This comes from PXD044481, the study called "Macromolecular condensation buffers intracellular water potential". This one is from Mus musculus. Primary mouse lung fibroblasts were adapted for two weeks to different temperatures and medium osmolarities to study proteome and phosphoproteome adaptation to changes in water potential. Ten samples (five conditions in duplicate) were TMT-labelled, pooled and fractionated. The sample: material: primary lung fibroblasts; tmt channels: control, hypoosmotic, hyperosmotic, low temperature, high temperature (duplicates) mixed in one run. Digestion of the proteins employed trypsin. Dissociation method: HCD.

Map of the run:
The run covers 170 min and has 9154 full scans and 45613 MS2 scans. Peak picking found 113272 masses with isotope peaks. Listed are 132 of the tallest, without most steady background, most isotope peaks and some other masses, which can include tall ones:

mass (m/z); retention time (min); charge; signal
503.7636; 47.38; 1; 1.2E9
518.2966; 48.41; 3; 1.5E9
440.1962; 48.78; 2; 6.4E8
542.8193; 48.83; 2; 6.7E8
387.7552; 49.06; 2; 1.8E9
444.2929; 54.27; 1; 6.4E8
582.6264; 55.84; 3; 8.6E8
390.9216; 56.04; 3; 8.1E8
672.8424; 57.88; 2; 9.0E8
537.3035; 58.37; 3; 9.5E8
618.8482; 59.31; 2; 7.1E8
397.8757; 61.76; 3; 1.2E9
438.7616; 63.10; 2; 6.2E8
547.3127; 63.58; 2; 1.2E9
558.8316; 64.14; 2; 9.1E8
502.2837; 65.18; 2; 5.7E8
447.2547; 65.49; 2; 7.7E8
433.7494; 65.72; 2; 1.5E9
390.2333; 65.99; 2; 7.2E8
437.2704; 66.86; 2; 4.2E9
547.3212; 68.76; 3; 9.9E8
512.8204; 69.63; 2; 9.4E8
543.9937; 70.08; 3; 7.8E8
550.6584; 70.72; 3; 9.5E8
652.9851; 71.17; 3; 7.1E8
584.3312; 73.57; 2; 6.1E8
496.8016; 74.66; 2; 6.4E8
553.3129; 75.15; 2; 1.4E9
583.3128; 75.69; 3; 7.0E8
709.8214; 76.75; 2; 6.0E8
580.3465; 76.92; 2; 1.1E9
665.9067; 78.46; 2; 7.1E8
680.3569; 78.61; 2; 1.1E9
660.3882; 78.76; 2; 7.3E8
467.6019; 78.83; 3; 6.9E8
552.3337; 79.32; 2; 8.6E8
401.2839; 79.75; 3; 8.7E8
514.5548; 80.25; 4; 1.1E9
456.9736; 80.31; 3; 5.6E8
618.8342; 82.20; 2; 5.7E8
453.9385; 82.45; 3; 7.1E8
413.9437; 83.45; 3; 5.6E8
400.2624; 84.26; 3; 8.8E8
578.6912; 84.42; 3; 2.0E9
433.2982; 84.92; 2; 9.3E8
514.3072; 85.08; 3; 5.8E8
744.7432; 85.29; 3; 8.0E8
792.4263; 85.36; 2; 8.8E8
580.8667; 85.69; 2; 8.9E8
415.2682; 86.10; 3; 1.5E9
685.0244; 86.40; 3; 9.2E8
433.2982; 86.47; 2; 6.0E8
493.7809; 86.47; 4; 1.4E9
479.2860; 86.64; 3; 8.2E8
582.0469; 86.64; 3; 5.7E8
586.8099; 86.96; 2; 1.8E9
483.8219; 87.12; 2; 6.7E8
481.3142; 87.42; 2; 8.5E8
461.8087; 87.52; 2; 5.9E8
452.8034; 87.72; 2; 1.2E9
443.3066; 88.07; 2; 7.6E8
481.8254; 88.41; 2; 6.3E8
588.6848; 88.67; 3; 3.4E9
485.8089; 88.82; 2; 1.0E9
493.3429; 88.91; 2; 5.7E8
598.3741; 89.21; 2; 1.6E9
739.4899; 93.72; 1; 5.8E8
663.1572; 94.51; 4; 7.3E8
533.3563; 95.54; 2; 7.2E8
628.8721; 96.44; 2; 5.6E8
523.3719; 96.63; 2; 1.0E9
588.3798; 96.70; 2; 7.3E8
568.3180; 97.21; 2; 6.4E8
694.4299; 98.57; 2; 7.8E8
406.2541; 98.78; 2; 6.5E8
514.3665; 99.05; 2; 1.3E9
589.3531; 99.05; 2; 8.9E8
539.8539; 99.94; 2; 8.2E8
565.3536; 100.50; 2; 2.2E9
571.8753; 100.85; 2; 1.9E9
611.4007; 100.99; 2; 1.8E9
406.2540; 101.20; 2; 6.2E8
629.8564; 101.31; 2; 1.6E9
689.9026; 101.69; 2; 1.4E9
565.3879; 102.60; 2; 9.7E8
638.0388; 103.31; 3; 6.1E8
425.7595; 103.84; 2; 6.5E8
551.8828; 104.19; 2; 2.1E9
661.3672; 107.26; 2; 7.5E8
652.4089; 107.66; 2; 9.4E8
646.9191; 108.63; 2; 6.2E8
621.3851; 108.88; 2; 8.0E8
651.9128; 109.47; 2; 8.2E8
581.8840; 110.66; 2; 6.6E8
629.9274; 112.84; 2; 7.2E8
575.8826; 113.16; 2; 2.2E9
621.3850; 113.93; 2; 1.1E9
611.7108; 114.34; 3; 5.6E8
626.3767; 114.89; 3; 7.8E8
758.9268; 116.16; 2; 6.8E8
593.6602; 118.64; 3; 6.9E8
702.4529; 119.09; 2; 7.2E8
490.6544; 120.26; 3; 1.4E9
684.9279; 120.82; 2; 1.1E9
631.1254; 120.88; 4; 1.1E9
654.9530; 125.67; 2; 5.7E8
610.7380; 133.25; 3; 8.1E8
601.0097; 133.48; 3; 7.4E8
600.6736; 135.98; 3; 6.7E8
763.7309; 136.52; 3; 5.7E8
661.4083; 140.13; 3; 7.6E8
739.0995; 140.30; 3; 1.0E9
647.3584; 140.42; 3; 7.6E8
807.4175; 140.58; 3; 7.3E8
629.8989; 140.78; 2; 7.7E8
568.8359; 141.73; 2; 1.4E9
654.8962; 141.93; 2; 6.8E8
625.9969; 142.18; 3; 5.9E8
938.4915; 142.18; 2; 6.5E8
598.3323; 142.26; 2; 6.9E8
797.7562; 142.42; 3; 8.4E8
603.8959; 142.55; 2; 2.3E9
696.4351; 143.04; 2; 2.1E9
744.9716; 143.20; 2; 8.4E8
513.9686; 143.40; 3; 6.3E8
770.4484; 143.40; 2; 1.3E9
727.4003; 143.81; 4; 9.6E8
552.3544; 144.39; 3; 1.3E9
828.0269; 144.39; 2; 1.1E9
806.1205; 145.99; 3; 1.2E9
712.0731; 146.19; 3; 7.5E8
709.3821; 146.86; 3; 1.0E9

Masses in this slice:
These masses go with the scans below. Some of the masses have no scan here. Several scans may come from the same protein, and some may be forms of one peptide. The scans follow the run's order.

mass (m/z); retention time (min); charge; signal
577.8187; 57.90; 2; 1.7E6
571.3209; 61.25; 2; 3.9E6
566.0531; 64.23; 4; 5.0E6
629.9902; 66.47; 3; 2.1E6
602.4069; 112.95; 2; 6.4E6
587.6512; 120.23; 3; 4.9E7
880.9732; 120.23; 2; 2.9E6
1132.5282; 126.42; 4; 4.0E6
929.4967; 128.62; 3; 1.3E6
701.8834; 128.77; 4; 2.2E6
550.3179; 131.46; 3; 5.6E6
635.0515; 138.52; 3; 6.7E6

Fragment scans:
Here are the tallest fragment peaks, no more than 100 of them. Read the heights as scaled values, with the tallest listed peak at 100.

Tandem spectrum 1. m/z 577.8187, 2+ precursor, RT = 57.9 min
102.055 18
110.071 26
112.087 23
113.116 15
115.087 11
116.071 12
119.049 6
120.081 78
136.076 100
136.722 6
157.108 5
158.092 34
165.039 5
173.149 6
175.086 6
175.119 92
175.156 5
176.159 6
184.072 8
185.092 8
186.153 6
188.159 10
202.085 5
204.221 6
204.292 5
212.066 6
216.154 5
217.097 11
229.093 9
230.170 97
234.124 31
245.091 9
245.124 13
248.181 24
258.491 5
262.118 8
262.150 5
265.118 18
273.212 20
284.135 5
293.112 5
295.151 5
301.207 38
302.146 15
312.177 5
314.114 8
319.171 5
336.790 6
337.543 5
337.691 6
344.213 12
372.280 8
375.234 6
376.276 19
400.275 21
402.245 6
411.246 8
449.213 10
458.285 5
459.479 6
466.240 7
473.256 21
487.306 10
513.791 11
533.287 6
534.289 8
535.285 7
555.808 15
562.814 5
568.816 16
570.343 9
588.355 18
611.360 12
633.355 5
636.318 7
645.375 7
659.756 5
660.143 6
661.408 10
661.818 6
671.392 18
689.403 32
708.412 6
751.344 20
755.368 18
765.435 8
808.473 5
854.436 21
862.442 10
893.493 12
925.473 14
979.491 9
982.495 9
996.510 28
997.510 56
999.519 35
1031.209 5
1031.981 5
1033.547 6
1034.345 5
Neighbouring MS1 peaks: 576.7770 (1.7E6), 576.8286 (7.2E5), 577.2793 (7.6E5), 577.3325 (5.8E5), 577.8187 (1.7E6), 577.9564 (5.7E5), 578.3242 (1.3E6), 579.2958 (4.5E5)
Interpreted peaks:
175.119 y1
262.150 y2
319.171 y3
466.240 y4
755.368 y7
854.436 y8
301.207 b1
400.275 b2
487.306 b3
588.355 b4
689.403 b5
893.493 b7
157.108 y1-H2O
158.092 y1-NH3
245.124 y2-NH3
302.146 y3-NH3
449.213 y4-NH3
570.343 b4-H2O
671.392 b5-H2O
273.212 a1
372.280 a2
661.408 a5
568.816 precursor-H2O++
112.087 R-NH3 immonium
120.081 F immonium
230.170 whole tag
Potential peptides: {"[TMT6plex]-AVSTTFGSR": 0.99}
Source protein: Disco-interacting protein 2 homolog B (Dip2b, Q3UH60)

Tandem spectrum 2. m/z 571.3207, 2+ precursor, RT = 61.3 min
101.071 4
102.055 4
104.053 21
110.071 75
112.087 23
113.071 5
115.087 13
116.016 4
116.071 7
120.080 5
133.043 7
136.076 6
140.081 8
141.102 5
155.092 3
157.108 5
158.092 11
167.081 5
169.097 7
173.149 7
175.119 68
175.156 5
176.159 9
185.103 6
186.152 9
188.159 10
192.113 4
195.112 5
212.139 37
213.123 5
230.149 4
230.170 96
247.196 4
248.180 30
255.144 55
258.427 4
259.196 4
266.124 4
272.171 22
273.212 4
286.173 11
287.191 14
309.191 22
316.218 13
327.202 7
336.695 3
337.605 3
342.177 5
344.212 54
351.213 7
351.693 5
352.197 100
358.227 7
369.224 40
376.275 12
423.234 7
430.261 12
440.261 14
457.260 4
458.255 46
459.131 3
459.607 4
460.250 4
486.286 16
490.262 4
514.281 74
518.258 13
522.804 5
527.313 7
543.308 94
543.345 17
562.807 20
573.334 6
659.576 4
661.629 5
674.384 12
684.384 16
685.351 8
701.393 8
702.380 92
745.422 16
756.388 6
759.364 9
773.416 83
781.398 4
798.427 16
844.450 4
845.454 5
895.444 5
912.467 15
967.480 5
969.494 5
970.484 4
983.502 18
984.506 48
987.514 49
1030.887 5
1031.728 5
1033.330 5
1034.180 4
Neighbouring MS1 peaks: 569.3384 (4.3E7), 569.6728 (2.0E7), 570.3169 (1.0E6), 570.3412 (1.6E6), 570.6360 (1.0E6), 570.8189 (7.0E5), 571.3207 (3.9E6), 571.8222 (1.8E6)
Interpreted peaks:
175.119 y1
272.171 y2
369.224 y3
440.261 y4
684.384 y6
798.427 y7
344.212 b1
458.255 b2
702.380 b4
773.416 b5
157.108 y1-H2O
158.092 y1-NH3
255.144 y2-NH3
351.213 y3-H2O
352.197 y3-NH3
423.234 y4-NH3
781.398 y7-NH3
685.351 b4-NH3
756.388 b5-NH3
316.218 a1
430.261 a2
543.345 a3
674.384 a4
745.422 a5
562.807 precursor-NH3++
141.102 internal-AP-CO
169.097 internal-AP
195.112 internal-PP
104.053 M immonium
112.087 R-NH3 immonium
230.170 whole tag
Potential peptides: {"[TMT6plex]-NNLMAPPR": 0.99}
Source protein: MYG1 exonuclease (Myg1, Q9JK81)

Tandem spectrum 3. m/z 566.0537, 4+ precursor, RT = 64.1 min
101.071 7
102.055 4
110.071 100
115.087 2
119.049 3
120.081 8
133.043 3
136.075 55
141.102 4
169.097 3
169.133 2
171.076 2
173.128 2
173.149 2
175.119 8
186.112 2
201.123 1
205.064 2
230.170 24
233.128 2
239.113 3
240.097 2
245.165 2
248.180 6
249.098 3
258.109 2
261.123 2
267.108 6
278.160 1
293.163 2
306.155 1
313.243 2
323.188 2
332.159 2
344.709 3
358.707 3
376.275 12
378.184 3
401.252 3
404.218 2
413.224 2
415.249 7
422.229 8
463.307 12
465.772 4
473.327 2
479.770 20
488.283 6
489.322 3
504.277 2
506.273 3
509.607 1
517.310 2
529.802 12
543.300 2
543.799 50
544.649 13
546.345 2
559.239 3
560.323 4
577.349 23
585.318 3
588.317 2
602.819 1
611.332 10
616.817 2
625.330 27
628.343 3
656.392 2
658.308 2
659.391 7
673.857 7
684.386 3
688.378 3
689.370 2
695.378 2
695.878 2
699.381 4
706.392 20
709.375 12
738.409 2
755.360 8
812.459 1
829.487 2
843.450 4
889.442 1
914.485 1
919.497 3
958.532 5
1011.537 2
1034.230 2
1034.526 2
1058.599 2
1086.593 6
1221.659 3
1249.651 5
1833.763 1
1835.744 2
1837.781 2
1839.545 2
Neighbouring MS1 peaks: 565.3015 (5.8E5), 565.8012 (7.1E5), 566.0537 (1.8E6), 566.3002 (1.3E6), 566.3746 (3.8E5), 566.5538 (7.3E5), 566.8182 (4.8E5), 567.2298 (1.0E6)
Interpreted peaks:
376.275 y1
463.307 y2
577.349 y3
706.392 y4
843.450 y5
422.229 y5++
914.485 y6
1011.537 y7
506.273 y7++
517.310 b2
323.188 b3++
358.707 b4++
829.487 b5
415.249 b5++
958.532 b6
479.770 b6++
1086.593 b7
543.799 b7++
1249.651 b8
625.330 b8++
673.857 b9++
709.375 b10++
560.323 y3-NH3
688.378 y4-H2O
689.370 y4-NH3
413.224 y5-H2O++
628.343 b3-NH3
699.381 b4-NH3
812.459 b5-NH3
616.817 b8-NH3++
1058.599 a7
1221.659 a8
141.102 internal-PA-CO
169.097 internal-PA
233.128 internal-YP-CO
239.113 internal-HE-CO
240.097 internal-EQ-H2O
249.098 internal-HE-H2O
258.109 internal-EQ
261.123 internal-YP
267.108 internal-HE
306.155 internal-PAH
332.159 internal-YPA
101.071 Q immonium
102.055 E immonium
110.071 H immonium
136.075 Y immonium
230.170 whole tag
Potential peptides: {"[TMT6plex]-RMQALEQYPAHENSK[TMT6plex] via the M+1 peak": 0.99}
Source protein: mRNA cap guanine-N(7) methyltransferase (Rnmt, Q9D0L8)

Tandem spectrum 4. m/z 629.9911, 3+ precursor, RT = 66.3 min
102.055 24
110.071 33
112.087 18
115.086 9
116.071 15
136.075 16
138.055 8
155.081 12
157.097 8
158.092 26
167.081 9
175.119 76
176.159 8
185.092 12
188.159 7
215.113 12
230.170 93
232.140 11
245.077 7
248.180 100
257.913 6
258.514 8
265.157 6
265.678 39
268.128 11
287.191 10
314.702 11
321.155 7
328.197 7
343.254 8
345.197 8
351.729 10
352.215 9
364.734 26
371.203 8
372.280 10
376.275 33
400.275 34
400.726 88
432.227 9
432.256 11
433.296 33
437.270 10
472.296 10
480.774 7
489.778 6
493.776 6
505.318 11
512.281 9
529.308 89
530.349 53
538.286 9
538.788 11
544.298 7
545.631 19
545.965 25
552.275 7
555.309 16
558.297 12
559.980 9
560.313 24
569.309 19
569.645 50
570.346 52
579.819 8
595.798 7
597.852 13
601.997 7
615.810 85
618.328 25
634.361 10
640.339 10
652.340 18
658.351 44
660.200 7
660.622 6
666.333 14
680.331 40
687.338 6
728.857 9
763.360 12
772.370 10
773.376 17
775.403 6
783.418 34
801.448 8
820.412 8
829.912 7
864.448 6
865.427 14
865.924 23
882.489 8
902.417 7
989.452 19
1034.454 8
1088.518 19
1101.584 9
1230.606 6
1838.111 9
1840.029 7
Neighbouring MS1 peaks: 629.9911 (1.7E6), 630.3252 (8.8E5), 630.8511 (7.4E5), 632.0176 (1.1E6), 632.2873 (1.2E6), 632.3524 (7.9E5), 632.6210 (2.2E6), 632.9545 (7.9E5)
Interpreted peaks:
175.119 y1
232.140 y2
432.256 y4
529.308 y5
265.157 y5++
658.351 y6
773.376 y7
902.417 y8
989.452 y9
1088.518 y10
343.254 b1
472.296 b2
314.702 b3++
400.726 b5++
493.776 b7++
558.297 b8++
1230.606 b9
615.810 b9++
680.331 b10++
728.857 b11++
772.370 b12++
158.092 y1-NH3
215.113 y2-NH3
328.197 y3-NH3
512.281 y5-NH3
640.339 y6-H2O
783.418 b5-NH3
882.489 b6-NH3
102.055 E immonium
112.087 R-NH3 immonium
230.170 whole tag
Potential peptides: {"[TMT6plex]-LERGDVSEDEPSLGR": 0.99}
Source protein: mRNA cap guanine-N(7) methyltransferase (Rnmt, Q9D0L8)

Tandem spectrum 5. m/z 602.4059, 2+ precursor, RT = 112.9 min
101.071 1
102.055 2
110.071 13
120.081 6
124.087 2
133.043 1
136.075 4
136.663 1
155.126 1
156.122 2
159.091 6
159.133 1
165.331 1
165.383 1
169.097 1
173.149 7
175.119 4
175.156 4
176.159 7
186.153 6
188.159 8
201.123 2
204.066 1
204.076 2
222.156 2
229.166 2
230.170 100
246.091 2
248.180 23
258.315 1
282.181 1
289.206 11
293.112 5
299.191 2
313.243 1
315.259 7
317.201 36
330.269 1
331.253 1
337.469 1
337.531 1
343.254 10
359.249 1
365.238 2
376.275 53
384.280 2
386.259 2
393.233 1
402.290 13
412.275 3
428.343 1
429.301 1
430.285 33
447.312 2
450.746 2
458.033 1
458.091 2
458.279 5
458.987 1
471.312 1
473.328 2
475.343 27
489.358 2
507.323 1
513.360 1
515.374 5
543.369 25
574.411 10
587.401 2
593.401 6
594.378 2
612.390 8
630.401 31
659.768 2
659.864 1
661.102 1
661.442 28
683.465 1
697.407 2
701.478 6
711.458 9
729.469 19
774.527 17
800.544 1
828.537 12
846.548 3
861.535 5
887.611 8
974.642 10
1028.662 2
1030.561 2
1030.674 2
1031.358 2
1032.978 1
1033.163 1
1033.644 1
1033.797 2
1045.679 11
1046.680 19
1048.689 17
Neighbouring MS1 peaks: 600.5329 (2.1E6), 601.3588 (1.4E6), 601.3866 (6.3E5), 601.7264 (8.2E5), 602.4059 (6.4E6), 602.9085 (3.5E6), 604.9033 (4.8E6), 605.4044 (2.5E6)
Interpreted peaks:
376.275 y1
475.343 y2
574.411 y3
661.442 y4
774.527 y5
887.611 y6
317.201 b1
430.285 b2
543.369 b3
630.401 b4
729.469 b5
828.537 b6
359.249 y1-NH3
412.275 b2-H2O
612.390 b4-H2O
711.458 b5-H2O
289.206 a1
402.290 a2
515.374 a3
701.478 a5
800.544 a6
593.401 precursor-H2O++
201.123 internal-LS
230.170 whole tag
Potential peptides: {"[TMT6plex]-SLLSVVK[TMT6plex]": 0.99}
Source protein: Interferon gamma receptor 1 (Ifngr1, P15261)

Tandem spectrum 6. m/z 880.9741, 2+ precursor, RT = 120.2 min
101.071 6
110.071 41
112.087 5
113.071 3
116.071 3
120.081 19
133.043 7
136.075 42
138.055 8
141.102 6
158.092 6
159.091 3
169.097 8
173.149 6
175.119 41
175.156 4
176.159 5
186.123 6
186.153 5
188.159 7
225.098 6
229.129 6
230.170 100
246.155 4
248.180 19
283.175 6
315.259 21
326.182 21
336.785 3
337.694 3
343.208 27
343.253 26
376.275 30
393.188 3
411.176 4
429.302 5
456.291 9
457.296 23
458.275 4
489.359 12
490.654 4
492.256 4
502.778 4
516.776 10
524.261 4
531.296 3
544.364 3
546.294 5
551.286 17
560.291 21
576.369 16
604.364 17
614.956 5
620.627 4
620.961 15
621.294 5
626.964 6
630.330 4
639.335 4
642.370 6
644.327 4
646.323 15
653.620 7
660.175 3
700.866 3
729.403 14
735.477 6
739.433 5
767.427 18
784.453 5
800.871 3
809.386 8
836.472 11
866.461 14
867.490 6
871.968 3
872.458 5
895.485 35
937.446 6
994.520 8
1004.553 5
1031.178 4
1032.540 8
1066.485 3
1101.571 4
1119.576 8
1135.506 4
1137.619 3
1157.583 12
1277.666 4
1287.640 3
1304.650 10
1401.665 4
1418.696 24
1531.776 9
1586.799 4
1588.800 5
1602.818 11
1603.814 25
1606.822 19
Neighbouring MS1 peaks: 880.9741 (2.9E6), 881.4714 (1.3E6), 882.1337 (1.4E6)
Interpreted peaks:
175.119 y1
246.155 y2
343.208 y3
456.291 y4
642.370 y5
729.403 y6
866.461 y7
994.520 y8
1157.583 y9
1304.650 y10
1418.696 y11
343.253 b1
457.296 b2
604.364 b3
767.427 b4
895.485 b5
1032.540 b6
516.776 b6++
1119.576 b7
560.291 b7++
158.092 y1-NH3
229.129 y2-NH3
326.182 y3-NH3
1401.665 y11-NH3
1101.571 b7-H2O
551.286 b7-H2O++
1287.640 b8-H2O
644.327 b8-H2O++
700.866 b9-H2O++
315.259 a1
429.302 a2
576.369 a3
739.433 a4
867.490 a5
1004.553 a6
871.968 precursor-H2O++
872.458 precursor-NH3++
141.102 internal-PA-CO
169.097 internal-PA
225.098 internal-HS
411.176 internal-HSW
524.261 internal-HSWL
101.071 Q immonium
110.071 H immonium
112.087 R-NH3 immonium
120.081 F immonium
136.075 Y immonium
159.091 W immonium
230.170 whole tag
Potential peptides: {"[TMT6plex]-LNFYQHSWLPAR": 0.99}
Source protein: MYG1 exonuclease (Myg1, Q9JK81)

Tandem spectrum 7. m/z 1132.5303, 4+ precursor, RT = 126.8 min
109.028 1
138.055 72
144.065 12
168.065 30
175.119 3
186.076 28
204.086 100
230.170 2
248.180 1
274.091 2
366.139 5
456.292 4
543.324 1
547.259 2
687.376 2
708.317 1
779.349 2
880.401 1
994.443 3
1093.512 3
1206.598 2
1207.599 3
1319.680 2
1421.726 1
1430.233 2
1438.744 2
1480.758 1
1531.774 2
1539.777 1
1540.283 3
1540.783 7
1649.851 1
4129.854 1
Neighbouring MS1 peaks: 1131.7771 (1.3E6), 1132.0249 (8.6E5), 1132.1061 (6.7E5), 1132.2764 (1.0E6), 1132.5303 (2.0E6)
Interpreted peaks: none
Potential peptides: none found

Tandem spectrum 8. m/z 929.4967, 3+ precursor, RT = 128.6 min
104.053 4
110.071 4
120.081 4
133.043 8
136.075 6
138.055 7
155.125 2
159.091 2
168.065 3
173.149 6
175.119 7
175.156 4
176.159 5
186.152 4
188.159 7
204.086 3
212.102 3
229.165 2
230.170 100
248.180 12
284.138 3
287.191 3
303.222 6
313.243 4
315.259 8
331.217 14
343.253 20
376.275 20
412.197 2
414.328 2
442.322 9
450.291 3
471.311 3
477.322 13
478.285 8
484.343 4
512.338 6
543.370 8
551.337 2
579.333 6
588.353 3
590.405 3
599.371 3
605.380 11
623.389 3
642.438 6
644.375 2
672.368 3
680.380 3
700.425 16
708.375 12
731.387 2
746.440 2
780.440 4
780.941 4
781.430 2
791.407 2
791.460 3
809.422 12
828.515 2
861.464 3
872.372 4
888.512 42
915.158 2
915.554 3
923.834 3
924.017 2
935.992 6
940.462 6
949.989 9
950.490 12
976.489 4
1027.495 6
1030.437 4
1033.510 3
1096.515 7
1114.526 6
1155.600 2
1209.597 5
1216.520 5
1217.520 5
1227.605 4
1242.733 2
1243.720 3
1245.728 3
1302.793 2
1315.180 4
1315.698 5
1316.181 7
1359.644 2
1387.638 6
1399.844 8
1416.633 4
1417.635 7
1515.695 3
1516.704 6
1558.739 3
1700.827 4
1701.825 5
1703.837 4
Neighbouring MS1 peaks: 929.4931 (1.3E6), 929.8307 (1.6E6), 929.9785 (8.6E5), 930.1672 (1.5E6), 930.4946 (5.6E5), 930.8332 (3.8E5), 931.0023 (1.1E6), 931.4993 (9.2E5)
Interpreted peaks:
376.275 y1
477.322 y2
605.380 y3
791.460 y4
888.512 y5
623.389 y6++
1302.793 y7
1399.844 y8
700.425 y8++
780.440 y9++
924.017 y12++
331.217 b1
478.285 b2
579.333 b3
708.375 b4
809.422 b5
940.462 b6
1027.495 b7
1114.526 b8
1227.605 b9
1387.638 b10
949.989 b13++
588.353 y3-NH3
791.407 b5-H2O
1096.515 b8-H2O
1209.597 b9-H2O
303.222 a1
450.291 a2
551.337 a3
680.380 a4
781.430 a5
1359.644 a10
412.197 internal-PWQ
512.338 internal-PGK[TMT6plex]
672.368 internal-C[Carbamidomethyl]PGK[TMT6plex]
104.053 M immonium
120.081 F immonium
133.043 C(cam) immonium
159.091 W immonium
230.170 whole tag
780.941 y9++ 13C
950.490 b13++ 13C
Potential peptides: {"[TMT6plex]-TFTETMSSLC[Carbamidomethyl]PGK[TMT6plex]PWQTK[TMT6plex]": 0.99}
Source protein: MYG1 exonuclease (Myg1, Q9JK81)

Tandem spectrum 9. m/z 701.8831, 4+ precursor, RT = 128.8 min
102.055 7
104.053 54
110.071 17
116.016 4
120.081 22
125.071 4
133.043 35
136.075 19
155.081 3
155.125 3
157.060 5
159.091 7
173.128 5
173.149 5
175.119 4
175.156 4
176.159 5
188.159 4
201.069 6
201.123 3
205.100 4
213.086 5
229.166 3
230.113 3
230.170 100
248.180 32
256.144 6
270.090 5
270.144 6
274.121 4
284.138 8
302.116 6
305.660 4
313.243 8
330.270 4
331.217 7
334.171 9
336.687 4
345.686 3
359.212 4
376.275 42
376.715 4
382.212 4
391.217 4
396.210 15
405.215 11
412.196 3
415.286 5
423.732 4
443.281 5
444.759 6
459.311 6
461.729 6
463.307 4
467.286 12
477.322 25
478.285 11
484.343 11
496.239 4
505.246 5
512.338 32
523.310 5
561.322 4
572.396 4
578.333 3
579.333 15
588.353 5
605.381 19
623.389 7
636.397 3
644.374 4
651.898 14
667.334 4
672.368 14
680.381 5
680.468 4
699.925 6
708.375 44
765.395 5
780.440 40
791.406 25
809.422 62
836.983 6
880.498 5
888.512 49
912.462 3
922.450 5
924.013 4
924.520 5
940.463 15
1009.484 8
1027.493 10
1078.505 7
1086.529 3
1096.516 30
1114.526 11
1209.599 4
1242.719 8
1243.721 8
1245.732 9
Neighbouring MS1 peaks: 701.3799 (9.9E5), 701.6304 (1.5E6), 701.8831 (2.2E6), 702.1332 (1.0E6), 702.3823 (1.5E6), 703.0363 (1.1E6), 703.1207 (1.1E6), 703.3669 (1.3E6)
Interpreted peaks:
376.275 y1
477.322 y2
605.381 y3
888.512 y5
444.759 y5++
623.389 y6++
651.898 y7++
331.217 b1
478.285 b2
579.333 b3
708.375 b4
809.422 b5
940.463 b6
1027.493 b7
1114.526 b8
459.311 y2-H2O
588.353 y3-NH3
561.322 b3-H2O
791.406 b5-H2O
922.450 b6-H2O
1009.484 b7-H2O
1096.516 b8-H2O
1209.599 b9-H2O
680.381 a4
912.462 a6
1086.529 a8
173.128 internal-SL-CO
201.123 internal-SL
230.113 internal-QT
256.144 internal-PW-CO
274.121 internal-LC[Carbamidomethyl]
284.138 internal-PW
412.196 internal-PWQ
415.286 internal-GK[TMT6plex]
512.338 internal-GK[TMT6plex]P
102.055 E immonium
104.053 M immonium
120.081 F immonium
133.043 C(cam) immonium
159.091 W immonium
230.170 whole tag
Potential peptides: {"[TMT6plex]-TFTETMSSLC[Carbamidomethyl]P[Oxidation]GK[TMT6plex]PWQTK[TMT6plex] via the M+2 peak": 0.90}
Source protein: MYG1 exonuclease (Myg1, Q9JK81)

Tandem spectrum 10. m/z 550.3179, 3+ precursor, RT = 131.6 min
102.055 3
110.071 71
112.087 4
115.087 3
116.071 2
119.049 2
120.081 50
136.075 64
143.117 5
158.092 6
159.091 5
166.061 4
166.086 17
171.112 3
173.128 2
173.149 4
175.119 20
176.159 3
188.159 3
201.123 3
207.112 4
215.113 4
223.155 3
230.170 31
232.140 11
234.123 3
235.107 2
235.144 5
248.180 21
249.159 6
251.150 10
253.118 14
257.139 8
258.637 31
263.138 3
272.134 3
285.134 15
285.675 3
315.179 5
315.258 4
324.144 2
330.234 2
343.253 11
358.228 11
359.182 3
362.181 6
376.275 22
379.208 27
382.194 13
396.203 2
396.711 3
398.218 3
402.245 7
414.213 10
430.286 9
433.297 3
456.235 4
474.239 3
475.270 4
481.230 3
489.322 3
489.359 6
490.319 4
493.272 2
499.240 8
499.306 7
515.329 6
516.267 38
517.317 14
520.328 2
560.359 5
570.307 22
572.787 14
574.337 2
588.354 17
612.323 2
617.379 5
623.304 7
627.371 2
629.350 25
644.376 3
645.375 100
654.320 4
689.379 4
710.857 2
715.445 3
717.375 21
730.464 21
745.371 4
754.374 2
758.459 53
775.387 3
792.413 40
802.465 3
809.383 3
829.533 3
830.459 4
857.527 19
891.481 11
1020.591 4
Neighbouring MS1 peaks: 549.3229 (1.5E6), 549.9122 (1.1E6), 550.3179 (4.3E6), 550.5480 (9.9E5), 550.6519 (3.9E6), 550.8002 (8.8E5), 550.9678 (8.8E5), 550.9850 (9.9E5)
Interpreted peaks:
175.119 y1
232.140 y2
379.208 y3
516.267 y4
258.637 y4++
629.350 y5
315.179 y5++
792.413 y6
396.711 y6++
891.481 y7
343.253 b1
430.286 b2
517.317 b3
588.354 b4
645.375 b5
758.459 b6
857.527 b7
1020.591 b8
158.092 y1-NH3
215.113 y2-NH3
362.181 y3-NH3
499.240 y4-NH3
612.323 y5-NH3
775.387 y6-NH3
499.306 b3-H2O
627.371 b5-H2O
315.258 a1
489.322 a3
560.359 a4
617.379 a5
730.464 a6
829.533 a7
143.117 internal-GL-CO
171.112 internal-GL
223.155 internal-LH-CO
235.144 internal-VY-CO
251.150 internal-LH
257.139 internal-HF-CO
263.138 internal-VY
285.134 internal-HF
398.218 internal-LHF
414.213 internal-YLH
110.071 H immonium
112.087 R-NH3 immonium
120.081 F immonium
136.075 Y immonium
230.170 whole tag
Potential peptides: {"[TMT6plex]-LSSAGLVYLHFGR": 0.99}
Source protein: MYG1 exonuclease (Myg1, Q9JK81)

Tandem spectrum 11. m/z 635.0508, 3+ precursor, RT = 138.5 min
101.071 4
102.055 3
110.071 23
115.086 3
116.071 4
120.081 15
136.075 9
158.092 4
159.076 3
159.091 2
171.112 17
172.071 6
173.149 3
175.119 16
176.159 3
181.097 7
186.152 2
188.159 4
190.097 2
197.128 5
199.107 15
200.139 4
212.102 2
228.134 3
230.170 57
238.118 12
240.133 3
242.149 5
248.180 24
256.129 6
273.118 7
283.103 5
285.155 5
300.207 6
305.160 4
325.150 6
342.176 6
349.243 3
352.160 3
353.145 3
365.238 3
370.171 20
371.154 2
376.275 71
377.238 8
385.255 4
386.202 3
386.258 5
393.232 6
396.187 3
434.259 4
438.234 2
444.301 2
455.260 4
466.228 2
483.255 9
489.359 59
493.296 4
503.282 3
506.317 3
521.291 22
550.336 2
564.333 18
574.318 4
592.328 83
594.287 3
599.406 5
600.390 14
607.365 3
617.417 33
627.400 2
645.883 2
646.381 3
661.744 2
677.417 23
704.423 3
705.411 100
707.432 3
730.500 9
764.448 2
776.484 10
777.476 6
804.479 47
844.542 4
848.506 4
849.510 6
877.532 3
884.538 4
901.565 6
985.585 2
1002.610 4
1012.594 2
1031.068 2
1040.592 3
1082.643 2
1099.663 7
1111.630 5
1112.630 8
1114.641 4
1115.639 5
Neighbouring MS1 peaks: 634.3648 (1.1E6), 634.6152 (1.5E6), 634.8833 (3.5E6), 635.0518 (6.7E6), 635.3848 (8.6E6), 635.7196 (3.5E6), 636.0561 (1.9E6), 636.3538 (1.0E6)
Interpreted peaks:
376.275 y1
489.359 y2
617.417 y3
730.500 y4
844.542 y5
901.565 y6
1002.610 y7
1099.663 y8
550.336 y8++
377.238 b1
434.259 b2
521.291 b3
592.328 b4
705.411 b5
804.479 b6
599.406 y3-H2O
600.390 y3-NH3
884.538 y6-NH3
985.585 y7-NH3
1082.643 y8-NH3
503.282 b3-H2O
574.318 b4-H2O
349.243 a1
493.296 a3
564.333 a4
677.417 a5
776.484 a6
159.076 internal-SA
171.112 internal-PT-CO
172.071 internal-GN
181.097 internal-PT-H2O
197.128 internal-VP
199.107 internal-PT
200.139 internal-NL-CO
228.134 internal-NL
238.118 internal-PTG-H2O
242.149 internal-LQ
256.129 internal-PTG
273.118 internal-TGN
285.155 internal-GNL
370.171 internal-PTGN
386.202 internal-TGNL
483.255 internal-PTGNL
101.071 Q immonium
120.081 F immonium
230.170 whole tag
Potential peptides: {"[TMT6plex]-FGSALVPTGNLQLK[TMT6plex]": 0.99}
Source protein: Queuine tRNA-ribosyltransferase catalytic subunit 1 (Qtrt1, Q9JMA2)

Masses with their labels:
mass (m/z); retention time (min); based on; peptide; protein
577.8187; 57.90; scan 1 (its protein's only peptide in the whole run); [TMT6plex]-AVSTTFGSR; Dip2b (rests on one peptide)
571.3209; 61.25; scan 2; [TMT6plex]-NNLMAPPR; Myg1
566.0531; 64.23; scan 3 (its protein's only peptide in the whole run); [TMT6plex]-RMQALEQYPAHENSK[TMT6plex] via the M+1 peak; Rnmt (rests on one peptide)
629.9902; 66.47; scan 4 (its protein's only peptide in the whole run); [TMT6plex]-LERGDVSEDEPSLGR; Rnmt (rests on one peptide)
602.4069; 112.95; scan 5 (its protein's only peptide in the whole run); [TMT6plex]-SLLSVVK[TMT6plex]; Ifngr1 (rests on one peptide)
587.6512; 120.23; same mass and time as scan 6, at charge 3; [TMT6plex]-LNFYQHSWLPAR; Myg1
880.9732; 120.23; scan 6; [TMT6plex]-LNFYQHSWLPAR; Myg1
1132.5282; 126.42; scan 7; no label; -
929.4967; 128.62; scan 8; [TMT6plex]-TFTETMSSLC[Carbamidomethyl]PGK[TMT6plex]PWQTK[TMT6plex]; Myg1
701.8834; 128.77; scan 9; [TMT6plex]-TFTETMSSLC[Carbamidomethyl]P[Oxidation]GK[TMT6plex]PWQTK[TMT6plex] via the M+2 peak; Myg1
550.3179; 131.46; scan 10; [TMT6plex]-LSSAGLVYLHFGR; Myg1
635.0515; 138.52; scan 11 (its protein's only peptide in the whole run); [TMT6plex]-FGSALVPTGNLQLK[TMT6plex]; Qtrt1 (rests on one peptide)

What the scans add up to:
- Scans 2, 6, 8, 9 and 10: 4 peptides of MYG1 exonuclease (Myg1, Q9JK81). These scans cover residues 38-45, 110-140 and 231-242 of its 380 residues.
- Scans 3 and 4: 2 peptides of mRNA cap guanine-N(7) methyltransferase (Rnmt, Q9D0L8). These scans cover residues 94-108 and 403-417 of its 465 residues.